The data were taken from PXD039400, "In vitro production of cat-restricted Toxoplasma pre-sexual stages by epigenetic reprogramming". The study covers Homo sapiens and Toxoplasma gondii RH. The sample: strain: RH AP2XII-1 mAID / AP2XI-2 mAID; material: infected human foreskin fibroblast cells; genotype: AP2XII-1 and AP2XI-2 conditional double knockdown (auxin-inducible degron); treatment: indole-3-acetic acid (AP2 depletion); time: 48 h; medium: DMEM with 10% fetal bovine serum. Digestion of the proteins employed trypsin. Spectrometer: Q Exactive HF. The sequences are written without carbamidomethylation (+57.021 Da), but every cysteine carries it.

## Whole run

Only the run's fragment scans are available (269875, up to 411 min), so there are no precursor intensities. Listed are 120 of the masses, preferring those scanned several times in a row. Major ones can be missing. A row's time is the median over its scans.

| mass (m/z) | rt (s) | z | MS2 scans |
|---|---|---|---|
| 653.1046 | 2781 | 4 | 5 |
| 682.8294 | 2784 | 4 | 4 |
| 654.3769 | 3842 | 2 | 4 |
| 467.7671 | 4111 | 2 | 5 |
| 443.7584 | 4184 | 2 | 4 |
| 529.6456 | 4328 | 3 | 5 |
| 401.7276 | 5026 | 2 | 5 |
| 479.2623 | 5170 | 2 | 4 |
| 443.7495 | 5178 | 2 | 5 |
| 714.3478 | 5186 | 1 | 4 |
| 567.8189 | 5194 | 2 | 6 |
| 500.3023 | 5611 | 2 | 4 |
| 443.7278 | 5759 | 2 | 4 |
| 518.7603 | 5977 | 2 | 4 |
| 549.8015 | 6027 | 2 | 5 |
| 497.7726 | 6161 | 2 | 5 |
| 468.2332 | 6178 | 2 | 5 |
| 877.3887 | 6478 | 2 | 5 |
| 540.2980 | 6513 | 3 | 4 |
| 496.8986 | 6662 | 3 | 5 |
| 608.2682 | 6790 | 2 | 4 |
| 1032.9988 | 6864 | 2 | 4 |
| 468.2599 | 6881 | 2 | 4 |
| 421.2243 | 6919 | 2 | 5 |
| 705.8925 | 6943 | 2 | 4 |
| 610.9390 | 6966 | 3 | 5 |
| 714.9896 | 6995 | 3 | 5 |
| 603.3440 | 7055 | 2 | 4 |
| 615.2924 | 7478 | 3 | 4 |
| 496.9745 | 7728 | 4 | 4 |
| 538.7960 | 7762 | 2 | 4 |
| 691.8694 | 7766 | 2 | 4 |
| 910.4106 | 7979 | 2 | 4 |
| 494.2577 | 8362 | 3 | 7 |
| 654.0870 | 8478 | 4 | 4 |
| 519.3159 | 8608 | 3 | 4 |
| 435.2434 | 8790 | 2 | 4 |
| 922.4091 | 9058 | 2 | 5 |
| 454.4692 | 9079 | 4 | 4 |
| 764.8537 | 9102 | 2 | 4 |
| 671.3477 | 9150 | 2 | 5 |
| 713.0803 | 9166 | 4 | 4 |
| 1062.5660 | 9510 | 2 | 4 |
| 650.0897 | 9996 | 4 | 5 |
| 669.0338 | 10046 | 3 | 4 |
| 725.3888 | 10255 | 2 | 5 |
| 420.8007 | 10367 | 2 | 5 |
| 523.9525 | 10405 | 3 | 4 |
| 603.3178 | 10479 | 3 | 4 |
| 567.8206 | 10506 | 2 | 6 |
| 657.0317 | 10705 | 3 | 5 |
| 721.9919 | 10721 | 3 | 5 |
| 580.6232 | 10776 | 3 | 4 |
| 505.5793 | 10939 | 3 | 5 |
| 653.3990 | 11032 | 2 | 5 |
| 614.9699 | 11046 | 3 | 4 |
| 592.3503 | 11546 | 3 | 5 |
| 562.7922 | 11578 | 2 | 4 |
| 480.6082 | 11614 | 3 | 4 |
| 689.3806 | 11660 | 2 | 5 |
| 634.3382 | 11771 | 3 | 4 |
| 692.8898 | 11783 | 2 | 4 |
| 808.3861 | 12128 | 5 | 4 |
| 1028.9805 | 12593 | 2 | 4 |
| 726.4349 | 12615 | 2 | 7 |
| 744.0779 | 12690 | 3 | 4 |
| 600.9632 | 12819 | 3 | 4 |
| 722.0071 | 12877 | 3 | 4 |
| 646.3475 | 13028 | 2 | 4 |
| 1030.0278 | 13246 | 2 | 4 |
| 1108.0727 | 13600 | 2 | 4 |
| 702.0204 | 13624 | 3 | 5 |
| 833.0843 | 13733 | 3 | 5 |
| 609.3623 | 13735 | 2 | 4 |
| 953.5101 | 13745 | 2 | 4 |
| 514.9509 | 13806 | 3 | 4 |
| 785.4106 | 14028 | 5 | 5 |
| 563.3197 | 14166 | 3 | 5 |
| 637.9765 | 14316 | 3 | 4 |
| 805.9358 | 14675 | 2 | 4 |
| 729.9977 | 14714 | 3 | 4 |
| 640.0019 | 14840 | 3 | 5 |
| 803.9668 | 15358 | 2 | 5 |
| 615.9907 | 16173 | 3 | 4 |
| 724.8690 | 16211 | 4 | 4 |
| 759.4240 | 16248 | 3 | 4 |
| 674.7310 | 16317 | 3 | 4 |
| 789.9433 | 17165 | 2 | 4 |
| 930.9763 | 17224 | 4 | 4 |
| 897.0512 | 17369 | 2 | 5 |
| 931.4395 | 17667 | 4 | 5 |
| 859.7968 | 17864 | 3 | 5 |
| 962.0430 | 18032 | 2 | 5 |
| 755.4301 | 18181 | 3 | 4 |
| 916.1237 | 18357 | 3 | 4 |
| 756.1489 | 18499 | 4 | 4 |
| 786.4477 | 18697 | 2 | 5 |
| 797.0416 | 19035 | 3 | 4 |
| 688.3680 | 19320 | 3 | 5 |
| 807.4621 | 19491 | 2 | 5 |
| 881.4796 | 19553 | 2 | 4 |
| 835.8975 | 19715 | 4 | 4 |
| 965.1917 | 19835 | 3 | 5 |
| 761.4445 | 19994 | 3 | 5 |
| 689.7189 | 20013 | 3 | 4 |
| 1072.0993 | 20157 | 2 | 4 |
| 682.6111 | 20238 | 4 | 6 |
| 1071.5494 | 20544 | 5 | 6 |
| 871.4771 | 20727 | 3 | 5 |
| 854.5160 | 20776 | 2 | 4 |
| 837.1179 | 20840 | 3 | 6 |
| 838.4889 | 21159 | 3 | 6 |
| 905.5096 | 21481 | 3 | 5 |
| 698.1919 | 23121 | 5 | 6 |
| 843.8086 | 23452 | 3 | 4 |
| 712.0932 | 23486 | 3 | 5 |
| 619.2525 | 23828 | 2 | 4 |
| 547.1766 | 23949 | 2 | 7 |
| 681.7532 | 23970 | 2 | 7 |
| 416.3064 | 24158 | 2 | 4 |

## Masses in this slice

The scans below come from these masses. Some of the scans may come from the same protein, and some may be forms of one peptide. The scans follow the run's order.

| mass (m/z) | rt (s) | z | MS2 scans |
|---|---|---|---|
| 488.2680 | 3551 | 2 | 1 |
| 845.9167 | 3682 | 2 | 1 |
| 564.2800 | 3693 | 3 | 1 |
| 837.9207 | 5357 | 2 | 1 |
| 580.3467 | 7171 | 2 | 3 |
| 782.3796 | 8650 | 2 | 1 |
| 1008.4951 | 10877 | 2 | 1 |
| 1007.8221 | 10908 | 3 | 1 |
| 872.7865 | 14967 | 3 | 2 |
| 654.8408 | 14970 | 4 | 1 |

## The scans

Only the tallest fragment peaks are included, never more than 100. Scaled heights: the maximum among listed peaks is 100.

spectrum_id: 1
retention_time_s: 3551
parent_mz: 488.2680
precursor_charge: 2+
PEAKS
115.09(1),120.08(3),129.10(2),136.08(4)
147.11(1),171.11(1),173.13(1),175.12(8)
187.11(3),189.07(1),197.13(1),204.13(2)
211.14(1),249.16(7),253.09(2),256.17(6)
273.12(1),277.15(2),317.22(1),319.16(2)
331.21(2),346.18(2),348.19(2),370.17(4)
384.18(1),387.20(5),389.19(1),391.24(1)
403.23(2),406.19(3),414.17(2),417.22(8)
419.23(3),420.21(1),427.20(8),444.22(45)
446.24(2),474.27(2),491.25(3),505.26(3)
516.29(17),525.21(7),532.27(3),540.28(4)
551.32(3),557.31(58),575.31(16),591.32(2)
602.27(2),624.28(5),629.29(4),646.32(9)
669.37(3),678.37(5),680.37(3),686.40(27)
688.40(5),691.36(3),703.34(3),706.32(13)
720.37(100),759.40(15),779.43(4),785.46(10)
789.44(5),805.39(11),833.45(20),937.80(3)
Annotation: 175.12 y1 | 387.20 y3 | 444.22 y4 | 557.31 y5 | 720.37 y6 | 833.45 y7 | 256.17 b3 | 419.23 b4 | 273.12 y2-NH3 | 370.17 y3-NH3 | 427.20 y4-NH3 | 540.28 y5-NH3 | 703.34 y6-NH3 | 115.09 a2 | 391.24 a4 | 171.11 int. IG | 249.16 int. IY-CO | 277.15 int. IY | 348.19 int. AIY | 136.08 imm Y
Proposed peptide: AAIYIGPDR, high, 99%
Likely interfering peptide: GMVGIVAGGGR/2 at m/z 487.27, with 189.07 b2 | 346.18 y4 | 417.22 y5 | 516.29 y6 | 686.40 y8 | 785.46 y9

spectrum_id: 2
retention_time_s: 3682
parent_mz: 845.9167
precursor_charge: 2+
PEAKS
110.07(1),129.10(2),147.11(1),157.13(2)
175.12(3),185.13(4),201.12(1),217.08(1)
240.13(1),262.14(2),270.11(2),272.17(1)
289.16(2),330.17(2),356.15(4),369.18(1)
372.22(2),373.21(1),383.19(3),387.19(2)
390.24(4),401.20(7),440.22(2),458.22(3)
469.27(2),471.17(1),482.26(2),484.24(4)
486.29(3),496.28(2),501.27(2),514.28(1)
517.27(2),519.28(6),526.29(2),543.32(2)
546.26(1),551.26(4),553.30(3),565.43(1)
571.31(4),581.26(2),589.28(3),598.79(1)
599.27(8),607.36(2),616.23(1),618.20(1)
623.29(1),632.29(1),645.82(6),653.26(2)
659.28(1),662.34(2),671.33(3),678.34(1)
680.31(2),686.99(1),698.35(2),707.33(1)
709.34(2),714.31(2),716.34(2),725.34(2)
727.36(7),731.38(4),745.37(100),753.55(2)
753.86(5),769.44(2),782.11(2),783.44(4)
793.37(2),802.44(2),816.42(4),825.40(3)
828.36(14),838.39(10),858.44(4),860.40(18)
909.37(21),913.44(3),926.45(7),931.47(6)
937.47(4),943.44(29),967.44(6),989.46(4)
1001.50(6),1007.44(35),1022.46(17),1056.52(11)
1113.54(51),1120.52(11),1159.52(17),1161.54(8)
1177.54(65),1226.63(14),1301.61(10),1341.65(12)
Annotation: 147.11 y1 | 262.14 y2 | 390.24 y3 | 519.28 y4 | 745.37 y6 | 860.40 y7 | 1007.44 y8 | 1120.52 y9 | 1177.54 y10 | 589.28 y10 2+ | 645.82 y11 2+ | 753.86 y13 2+ | 185.13 b2 | 401.20 b4 | 514.28 b5 | 571.31 b6 | 129.10 y1-H2O | 372.22 y3-H2O | 373.21 y3-NH3 | 501.27 y4-H2O | 727.36 y6-H2O | 943.44 y8-CH4SO | 1056.52 y9-CH4SO | 1113.54 y10-CH4SO | 1159.52 y10-H2O | 1226.63 y11-CH4SO | 383.19 b4-H2O | 496.28 b5-H2O | 553.30 b6-H2O | 157.13 a2 | 486.29 a5 | 543.32 a6 | 217.08 int. TD | 330.17 int. TDL | 356.15 int. PEE | 369.18 int. EEK-H2O | 387.19 int. EEK | 471.17 int. DPEE | 484.24 int. PEEK | 599.27 int. PEEKD
Proposed peptide: LATDLGIM[Oxidation]DPEEKDK, high, 99%

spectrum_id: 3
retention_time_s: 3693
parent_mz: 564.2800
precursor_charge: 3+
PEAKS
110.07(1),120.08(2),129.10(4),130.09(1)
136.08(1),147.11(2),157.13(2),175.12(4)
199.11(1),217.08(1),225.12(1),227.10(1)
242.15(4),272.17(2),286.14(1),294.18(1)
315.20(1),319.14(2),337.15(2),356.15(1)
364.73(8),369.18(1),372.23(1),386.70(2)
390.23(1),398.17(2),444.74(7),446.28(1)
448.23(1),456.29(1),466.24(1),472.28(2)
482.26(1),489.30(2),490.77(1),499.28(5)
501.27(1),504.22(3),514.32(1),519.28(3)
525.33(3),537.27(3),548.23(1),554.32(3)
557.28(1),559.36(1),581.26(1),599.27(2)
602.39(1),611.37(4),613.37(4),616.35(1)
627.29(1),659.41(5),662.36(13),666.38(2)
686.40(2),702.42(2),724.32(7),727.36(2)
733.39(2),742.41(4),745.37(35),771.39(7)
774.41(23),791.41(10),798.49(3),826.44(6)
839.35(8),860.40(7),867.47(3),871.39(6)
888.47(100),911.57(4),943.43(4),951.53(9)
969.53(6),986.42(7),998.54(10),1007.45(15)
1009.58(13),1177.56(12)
Same neutral mass as scan 2, at another charge and at about the same time. Shared peaks include that scan's y1, y3, y4, y6, y7 and y8.
Annotation: 147.11 y1 | 390.23 y3 | 519.28 y4 | 745.37 y6 | 860.40 y7 | 1007.45 y8 | 504.22 y8 2+ | 129.10 y1-H2O | 130.09 y1-NH3 | 372.23 y3-H2O | 501.27 y4-H2O | 727.36 y6-H2O | 666.38 b7-H2O | 157.13 a2
Proposed peptide: LATDLGIM[Oxidation]DPEEKDK, high, 99%

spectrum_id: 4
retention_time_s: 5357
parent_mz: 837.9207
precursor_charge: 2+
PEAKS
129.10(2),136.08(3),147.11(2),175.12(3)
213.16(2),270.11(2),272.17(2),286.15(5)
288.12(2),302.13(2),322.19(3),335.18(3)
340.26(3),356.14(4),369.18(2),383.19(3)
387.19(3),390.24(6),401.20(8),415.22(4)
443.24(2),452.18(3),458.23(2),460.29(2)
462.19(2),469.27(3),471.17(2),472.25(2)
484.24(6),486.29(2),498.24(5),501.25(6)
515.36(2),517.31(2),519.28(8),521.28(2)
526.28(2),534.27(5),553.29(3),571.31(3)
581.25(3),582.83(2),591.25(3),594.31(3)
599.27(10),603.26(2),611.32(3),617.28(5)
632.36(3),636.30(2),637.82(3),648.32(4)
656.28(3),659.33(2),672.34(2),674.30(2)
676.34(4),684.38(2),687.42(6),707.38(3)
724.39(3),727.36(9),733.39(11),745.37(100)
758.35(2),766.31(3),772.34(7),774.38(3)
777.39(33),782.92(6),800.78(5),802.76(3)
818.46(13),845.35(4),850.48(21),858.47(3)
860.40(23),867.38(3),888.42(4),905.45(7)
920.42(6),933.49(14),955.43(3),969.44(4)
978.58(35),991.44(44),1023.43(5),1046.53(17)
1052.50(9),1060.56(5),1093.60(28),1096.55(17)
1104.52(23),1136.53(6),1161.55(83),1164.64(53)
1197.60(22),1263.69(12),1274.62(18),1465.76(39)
Against scan 3, this peptide measures about 15.99 Da lighter. Shared peaks include that scan's y1, y3, y4, y6 and y7. Moved by the same mass: that scan's y8 to 991.44.
Annotation: 147.11 y1 | 390.24 y3 | 519.28 y4 | 648.32 y5 | 745.37 y6 | 860.40 y7 | 991.44 y8 | 1104.52 y9 | 1161.55 y10 | 1274.62 y11 | 637.82 y11 2+ | 401.20 b4 | 571.31 b6 | 129.10 y1-H2O | 727.36 y6-H2O | 383.19 b4-H2O | 553.29 b6-H2O | 270.11 int. ATD-H2O | 288.12 int. ATD | 369.18 int. EEK-H2O | 387.19 int. EEK | 471.17 int. DPEE | 484.24 int. PEEK | 599.27 int. PEEKD
Proposed peptide: LATDLGIMDPEEKDK, high, 99%
Likely interfering peptide: SDGGYTYDTSDLAAIK/2 at m/z 838.89, with 515.36 y5 | 933.49 y9 | 1096.55 y10 | 1197.60 y11

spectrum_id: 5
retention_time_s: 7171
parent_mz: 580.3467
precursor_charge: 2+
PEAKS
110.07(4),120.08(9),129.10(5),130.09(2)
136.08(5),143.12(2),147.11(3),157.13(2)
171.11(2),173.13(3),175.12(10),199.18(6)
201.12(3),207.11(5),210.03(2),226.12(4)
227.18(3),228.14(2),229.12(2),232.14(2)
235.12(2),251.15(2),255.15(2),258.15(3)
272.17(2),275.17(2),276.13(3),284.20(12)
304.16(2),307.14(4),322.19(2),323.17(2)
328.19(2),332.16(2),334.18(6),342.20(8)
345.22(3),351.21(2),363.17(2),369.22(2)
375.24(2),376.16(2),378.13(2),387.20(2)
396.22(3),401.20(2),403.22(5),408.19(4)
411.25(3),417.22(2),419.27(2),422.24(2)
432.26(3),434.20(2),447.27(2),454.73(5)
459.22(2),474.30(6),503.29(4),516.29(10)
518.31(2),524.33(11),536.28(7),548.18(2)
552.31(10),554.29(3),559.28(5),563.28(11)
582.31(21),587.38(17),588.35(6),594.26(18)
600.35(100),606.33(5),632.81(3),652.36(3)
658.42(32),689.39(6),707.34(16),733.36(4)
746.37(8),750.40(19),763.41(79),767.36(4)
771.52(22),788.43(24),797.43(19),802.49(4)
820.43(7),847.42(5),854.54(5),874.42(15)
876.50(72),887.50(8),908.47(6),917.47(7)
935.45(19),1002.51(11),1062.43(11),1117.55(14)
Annotation: 175.12 y1 | 232.14 y2 | 432.26 y4 | 503.29 y5 | 600.35 y6 | 763.41 y7 | 876.50 y8 | 171.11 b2 | 284.20 b3 | 143.12 a2 | 258.15 int. TVG | 136.08 imm Y
Proposed peptide: GLILYPATVGR, high, 99%
Likely interfering peptide: ISQFFDDVEAGKIDR/3 at m/z 580.63, with 201.12 b2 | 588.35 y5 | 788.43 y7 | 887.50 y8 | 1117.55 y10

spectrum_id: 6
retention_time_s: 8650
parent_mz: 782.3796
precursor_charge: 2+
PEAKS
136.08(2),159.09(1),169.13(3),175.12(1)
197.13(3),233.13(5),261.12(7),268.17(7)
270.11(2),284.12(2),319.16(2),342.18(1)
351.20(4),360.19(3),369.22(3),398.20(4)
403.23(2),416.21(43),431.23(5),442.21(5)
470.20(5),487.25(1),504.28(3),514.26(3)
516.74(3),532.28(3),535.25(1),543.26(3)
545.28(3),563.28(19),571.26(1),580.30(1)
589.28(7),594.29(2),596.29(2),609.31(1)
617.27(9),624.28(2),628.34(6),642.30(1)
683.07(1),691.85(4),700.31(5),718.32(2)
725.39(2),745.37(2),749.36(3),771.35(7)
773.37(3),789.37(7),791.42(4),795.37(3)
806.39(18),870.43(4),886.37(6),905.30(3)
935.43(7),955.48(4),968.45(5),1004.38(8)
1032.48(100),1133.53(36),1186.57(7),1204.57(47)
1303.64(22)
Annotation: 319.16 y3 | 416.21 y4 | 563.28 y5 | 749.36 y6 | 806.39 y7 | 935.43 y8 | 1032.48 y9 | 516.74 y9 2+ | 1133.53 y10 | 1204.57 y11 | 1303.64 y12 | 261.12 b2 | 360.19 b3 | 431.23 b4 | 532.28 b5 | 398.20 y4-H2O | 545.28 y5-H2O | 789.37 y7-NH3 | 1186.57 y11-H2O | 691.85 y13-H2O 2+ | 342.18 b3-H2O | 514.26 b5-H2O | 233.13 a2 | 403.23 a4 | 504.28 a5 | 773.37 precursor-H2O 2+ | 169.13 int. PV-CO | 197.13 int. PV | 268.17 int. PVA | 270.11 int. PGD | 284.12 int. PEG | 369.22 int. PVAT | 470.20 int. PEGW | 617.27 int. PEGWF | 136.08 imm Y | 159.09 imm W
Proposed peptide: YPVATPEGWFPGDK, high, 99%

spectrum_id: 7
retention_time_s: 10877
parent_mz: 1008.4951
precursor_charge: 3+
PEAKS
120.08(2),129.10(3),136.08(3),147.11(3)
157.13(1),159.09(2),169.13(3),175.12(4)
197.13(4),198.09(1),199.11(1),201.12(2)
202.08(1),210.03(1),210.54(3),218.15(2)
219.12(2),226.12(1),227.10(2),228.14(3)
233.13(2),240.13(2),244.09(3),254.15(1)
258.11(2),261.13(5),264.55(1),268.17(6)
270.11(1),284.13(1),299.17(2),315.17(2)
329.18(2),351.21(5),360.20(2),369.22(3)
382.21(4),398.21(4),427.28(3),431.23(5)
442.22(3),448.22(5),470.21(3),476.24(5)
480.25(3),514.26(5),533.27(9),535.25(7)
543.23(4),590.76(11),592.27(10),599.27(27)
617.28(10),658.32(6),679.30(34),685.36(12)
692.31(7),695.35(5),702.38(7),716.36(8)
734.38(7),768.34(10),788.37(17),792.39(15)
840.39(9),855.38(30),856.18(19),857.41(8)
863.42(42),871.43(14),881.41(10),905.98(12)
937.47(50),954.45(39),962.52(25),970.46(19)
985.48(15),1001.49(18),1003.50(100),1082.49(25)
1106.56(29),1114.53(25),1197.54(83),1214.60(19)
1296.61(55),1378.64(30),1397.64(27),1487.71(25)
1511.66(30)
Annotation: 147.11 y1 | 218.15 y2 | 476.24 y4 | 692.31 y6 | 1003.50 y9 | 937.47 y17 2+ | 261.13 b2 | 360.20 b3 | 431.23 b4 | 1001.49 b9 | 129.10 y1-H2O | 201.12 y2-NH3 | 329.18 y3-H2O | 788.37 y7-NH3 | 985.48 y9-H2O | 1114.53 y10-NH3 | 514.26 b5-H2O | 233.13 a2 | 268.17 int. PVA | 270.11 int. PGD | 369.22 int. PVAT | 398.21 int. PGDK | 470.21 int. PEGW | 120.08 imm F | 136.08 imm Y | 159.09 imm W
Proposed peptide: YPVATPEGWFPGDKVM[Oxidation]VQPTLTDEEAK isolated at M+2, fairly high, 85%; else other, very low, 15%

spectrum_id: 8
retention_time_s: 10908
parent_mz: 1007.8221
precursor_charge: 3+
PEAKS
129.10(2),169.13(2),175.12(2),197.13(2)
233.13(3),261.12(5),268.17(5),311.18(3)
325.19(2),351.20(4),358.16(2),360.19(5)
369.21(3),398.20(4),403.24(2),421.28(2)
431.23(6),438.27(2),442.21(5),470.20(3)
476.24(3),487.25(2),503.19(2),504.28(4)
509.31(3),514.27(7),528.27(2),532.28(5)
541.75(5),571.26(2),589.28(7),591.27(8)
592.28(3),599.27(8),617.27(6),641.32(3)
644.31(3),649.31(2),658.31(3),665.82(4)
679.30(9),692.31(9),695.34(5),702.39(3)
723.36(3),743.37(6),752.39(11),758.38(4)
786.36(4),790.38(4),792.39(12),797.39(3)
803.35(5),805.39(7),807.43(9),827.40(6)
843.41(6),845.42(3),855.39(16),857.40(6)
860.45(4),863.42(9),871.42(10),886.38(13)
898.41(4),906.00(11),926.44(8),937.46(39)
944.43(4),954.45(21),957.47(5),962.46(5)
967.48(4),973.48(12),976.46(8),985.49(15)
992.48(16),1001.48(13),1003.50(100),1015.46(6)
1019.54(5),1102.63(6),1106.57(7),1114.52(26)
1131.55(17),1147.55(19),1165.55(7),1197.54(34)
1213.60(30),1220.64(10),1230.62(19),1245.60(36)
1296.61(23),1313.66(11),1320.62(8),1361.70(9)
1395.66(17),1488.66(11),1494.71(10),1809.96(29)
Relative to scan 6, this peptide measures about 1457.70 Da heavier. Recurring here: scan 6's b2, b3, b4 and b5.
Annotation: 476.24 y4 | 591.27 y5 | 692.31 y6 | 805.39 y7 | 1003.50 y9 | 1131.55 y10 | 1230.62 y11 | 937.46 y17 2+ | 261.12 b2 | 360.19 b3 | 431.23 b4 | 532.28 b5 | 758.38 b7 | 1001.48 b9 | 1245.60 b11 | 129.10 y1-H2O | 985.49 y9-H2O | 1114.52 y10-NH3 | 1213.60 y11-NH3 | 1313.66 y12-CH4SO | 514.27 b5-H2O | 797.39 b8-H2O | 233.13 a2 | 403.24 a4 | 504.28 a5 | 973.48 a9 | 268.17 int. PVA | 325.19 int. VQP | 369.21 int. PVAT | 398.20 int. PGDK | 470.20 int. PEGW | 528.27 int. PTLTD | 617.27 int. PEGWF | 644.31 int. PGDKVM[Oxidation]
Proposed peptide: YPVATPEGWFPGDKVM[Oxidation]VQPTLTDEEAK, fairly high, 95%; else YPVATPEGWFP[Oxidation]GDKVMVQPTLTDEEAK, very low, 5%
Likely interfering peptide: ALTGHSQCVQDVVINSDGQFALSGSWDK/3 at m/z 1007.15, with 679.30 y6 | 695.34 b7 | 792.39 y7 | 863.42 y8 | 954.45 b9 | 1197.54 b11 | 1296.61 b12

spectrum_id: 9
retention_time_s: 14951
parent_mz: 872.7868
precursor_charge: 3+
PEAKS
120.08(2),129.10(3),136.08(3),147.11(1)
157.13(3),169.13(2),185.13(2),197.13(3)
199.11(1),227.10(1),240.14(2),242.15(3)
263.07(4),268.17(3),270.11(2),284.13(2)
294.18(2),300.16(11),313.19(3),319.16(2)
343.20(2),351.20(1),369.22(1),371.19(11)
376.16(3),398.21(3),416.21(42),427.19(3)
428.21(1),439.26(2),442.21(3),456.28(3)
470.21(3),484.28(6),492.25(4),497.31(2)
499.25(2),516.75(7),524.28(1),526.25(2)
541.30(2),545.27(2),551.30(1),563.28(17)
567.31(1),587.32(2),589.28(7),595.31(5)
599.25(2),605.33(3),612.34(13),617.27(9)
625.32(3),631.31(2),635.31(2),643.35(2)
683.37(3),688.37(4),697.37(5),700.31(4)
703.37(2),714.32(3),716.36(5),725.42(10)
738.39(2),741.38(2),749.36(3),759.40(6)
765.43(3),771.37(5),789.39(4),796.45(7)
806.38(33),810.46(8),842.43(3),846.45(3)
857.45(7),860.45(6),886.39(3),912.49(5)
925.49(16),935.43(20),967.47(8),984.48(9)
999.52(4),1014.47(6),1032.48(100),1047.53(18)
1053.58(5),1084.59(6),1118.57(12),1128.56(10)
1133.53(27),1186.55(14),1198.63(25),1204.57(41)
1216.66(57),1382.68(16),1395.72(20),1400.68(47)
Against scan 6, the neutral mass is about 1052.59 Da heavier. Recurring here: that scan's y5, y6, y7, y8, y9, y9 2+, y10 and y11.
Annotation: 147.11 y1 | 319.16 y3 | 416.21 y4 | 563.28 y5 | 749.36 y6 | 806.38 y7 | 935.43 y8 | 1032.48 y9 | 516.75 y9 2+ | 1133.53 y10 | 1204.57 y11 | 1400.68 y13 | 185.13 b2 | 300.16 b3 | 371.19 b4 | 484.28 b5 | 612.34 b6 | 725.42 b7 | 796.45 b8 | 925.49 b9 | 1053.58 b10 | 1216.66 b11 | 129.10 y1-H2O | 398.21 y4-H2O | 545.27 y5-H2O | 1014.47 y9-H2O | 1186.55 y11-H2O | 1382.68 y13-H2O | 595.31 b6-NH3 | 1198.63 b11-H2O | 157.13 a2 | 343.20 a4 | 456.28 a5 | 169.13 int. PV-CO | 197.13 int. PV | 199.11 int. TP | 227.10 int. PE | 242.15 int. LQ | 268.17 int. PVA | 270.11 int. PGD | 284.13 int. PEG | 313.19 int. ALQ | 369.22 int. PVAT | 428.21 int. DALQ | 470.21 int. PEGW | 492.25 int. AEKY | 617.27 int. PEGWF | 120.08 imm F | 136.08 imm Y
Proposed peptide: ALDALQLAEKYPVATPEGWFPGDK, high, 99%

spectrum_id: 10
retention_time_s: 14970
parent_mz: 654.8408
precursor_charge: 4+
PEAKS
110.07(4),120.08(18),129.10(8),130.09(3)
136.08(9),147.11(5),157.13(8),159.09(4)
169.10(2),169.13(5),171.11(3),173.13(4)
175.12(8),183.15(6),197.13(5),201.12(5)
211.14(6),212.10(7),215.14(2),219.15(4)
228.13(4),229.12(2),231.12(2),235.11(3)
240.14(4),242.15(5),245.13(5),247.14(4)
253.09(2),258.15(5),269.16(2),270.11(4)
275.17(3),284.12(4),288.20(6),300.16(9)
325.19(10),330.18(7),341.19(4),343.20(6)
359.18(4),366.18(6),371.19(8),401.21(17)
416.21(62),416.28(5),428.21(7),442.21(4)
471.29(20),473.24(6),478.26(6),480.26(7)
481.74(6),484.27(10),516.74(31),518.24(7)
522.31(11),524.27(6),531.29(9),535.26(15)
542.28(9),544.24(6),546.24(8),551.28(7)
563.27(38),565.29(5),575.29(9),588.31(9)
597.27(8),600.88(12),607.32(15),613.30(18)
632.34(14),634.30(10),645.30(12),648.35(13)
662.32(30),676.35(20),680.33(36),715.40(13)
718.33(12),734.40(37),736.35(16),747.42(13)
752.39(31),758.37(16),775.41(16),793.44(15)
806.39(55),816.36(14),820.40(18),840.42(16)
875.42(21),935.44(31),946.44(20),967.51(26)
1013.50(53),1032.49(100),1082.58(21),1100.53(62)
The same neutral mass as scan 9, in a different charge state and at about the same time. Shared peaks include that scan's b3, b4, b5, y1, y4, y7, y9 and y9 2+.
Annotation: 147.11 y1 | 416.21 y4 | 806.39 y7 | 1032.49 y9 | 516.74 y9 2+ | 300.16 b3 | 371.19 b4 | 484.27 b5 | 129.10 y1-H2O | 130.09 y1-NH3 | 366.18 y6-H2O 2+ | 648.35 b12-H2O 2+ | 157.13 a2 | 270.11 int. PGD | 284.12 int. PEG | 120.08 imm F | 136.08 imm Y | 159.09 imm W
Proposed peptide: ALDALQLAEKYPVATPEGWFPGDK, fairly high, 90%

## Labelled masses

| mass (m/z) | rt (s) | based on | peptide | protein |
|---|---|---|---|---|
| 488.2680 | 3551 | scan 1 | AAIYIGPDR | Peroxiredoxin 6 (A0A125YWN4) |
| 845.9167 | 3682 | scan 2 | LATDLGIM[Oxidation]DPEEKDK | Peroxiredoxin 6 (A0A125YWN4) |
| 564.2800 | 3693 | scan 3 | LATDLGIM[Oxidation]DPEEKDK | Peroxiredoxin 6 (A0A125YWN4) |
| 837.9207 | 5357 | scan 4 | LATDLGIMDPEEKDK | Peroxiredoxin 6 (A0A125YWN4) |
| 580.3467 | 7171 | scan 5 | GLILYPATVGR | Peroxiredoxin 6 (A0A125YWN4) |
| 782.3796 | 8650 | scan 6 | YPVATPEGWFPGDK | Peroxiredoxin 6 (A0A125YWN4) |
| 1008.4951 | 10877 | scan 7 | YPVATPEGWFPGDKVM[Oxidation]VQPTLTDEEAK isolated at M+2 | Peroxiredoxin 6 (A0A125YWN4) |
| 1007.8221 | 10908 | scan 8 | YPVATPEGWFPGDKVM[Oxidation]VQPTLTDEEAK (site uncertain) | Peroxiredoxin 6 (A0A125YWN4) |
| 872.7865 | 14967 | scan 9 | ALDALQLAEKYPVATPEGWFPGDK | Peroxiredoxin 6 (A0A125YWN4) |
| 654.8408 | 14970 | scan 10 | ALDALQLAEKYPVATPEGWFPGDK | Peroxiredoxin 6 (A0A125YWN4) |

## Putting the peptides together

- Scans 1, 2, 3, 4, 5, 6, 7, 8, 9 and 10: 6 peptides of Peroxiredoxin 6 (TGVEG_309210, A0A125YWN4, Toxoplasma gondii). These scans cover residues 286-300, 309-317, 321-331 and 339-375 of its 402 residues.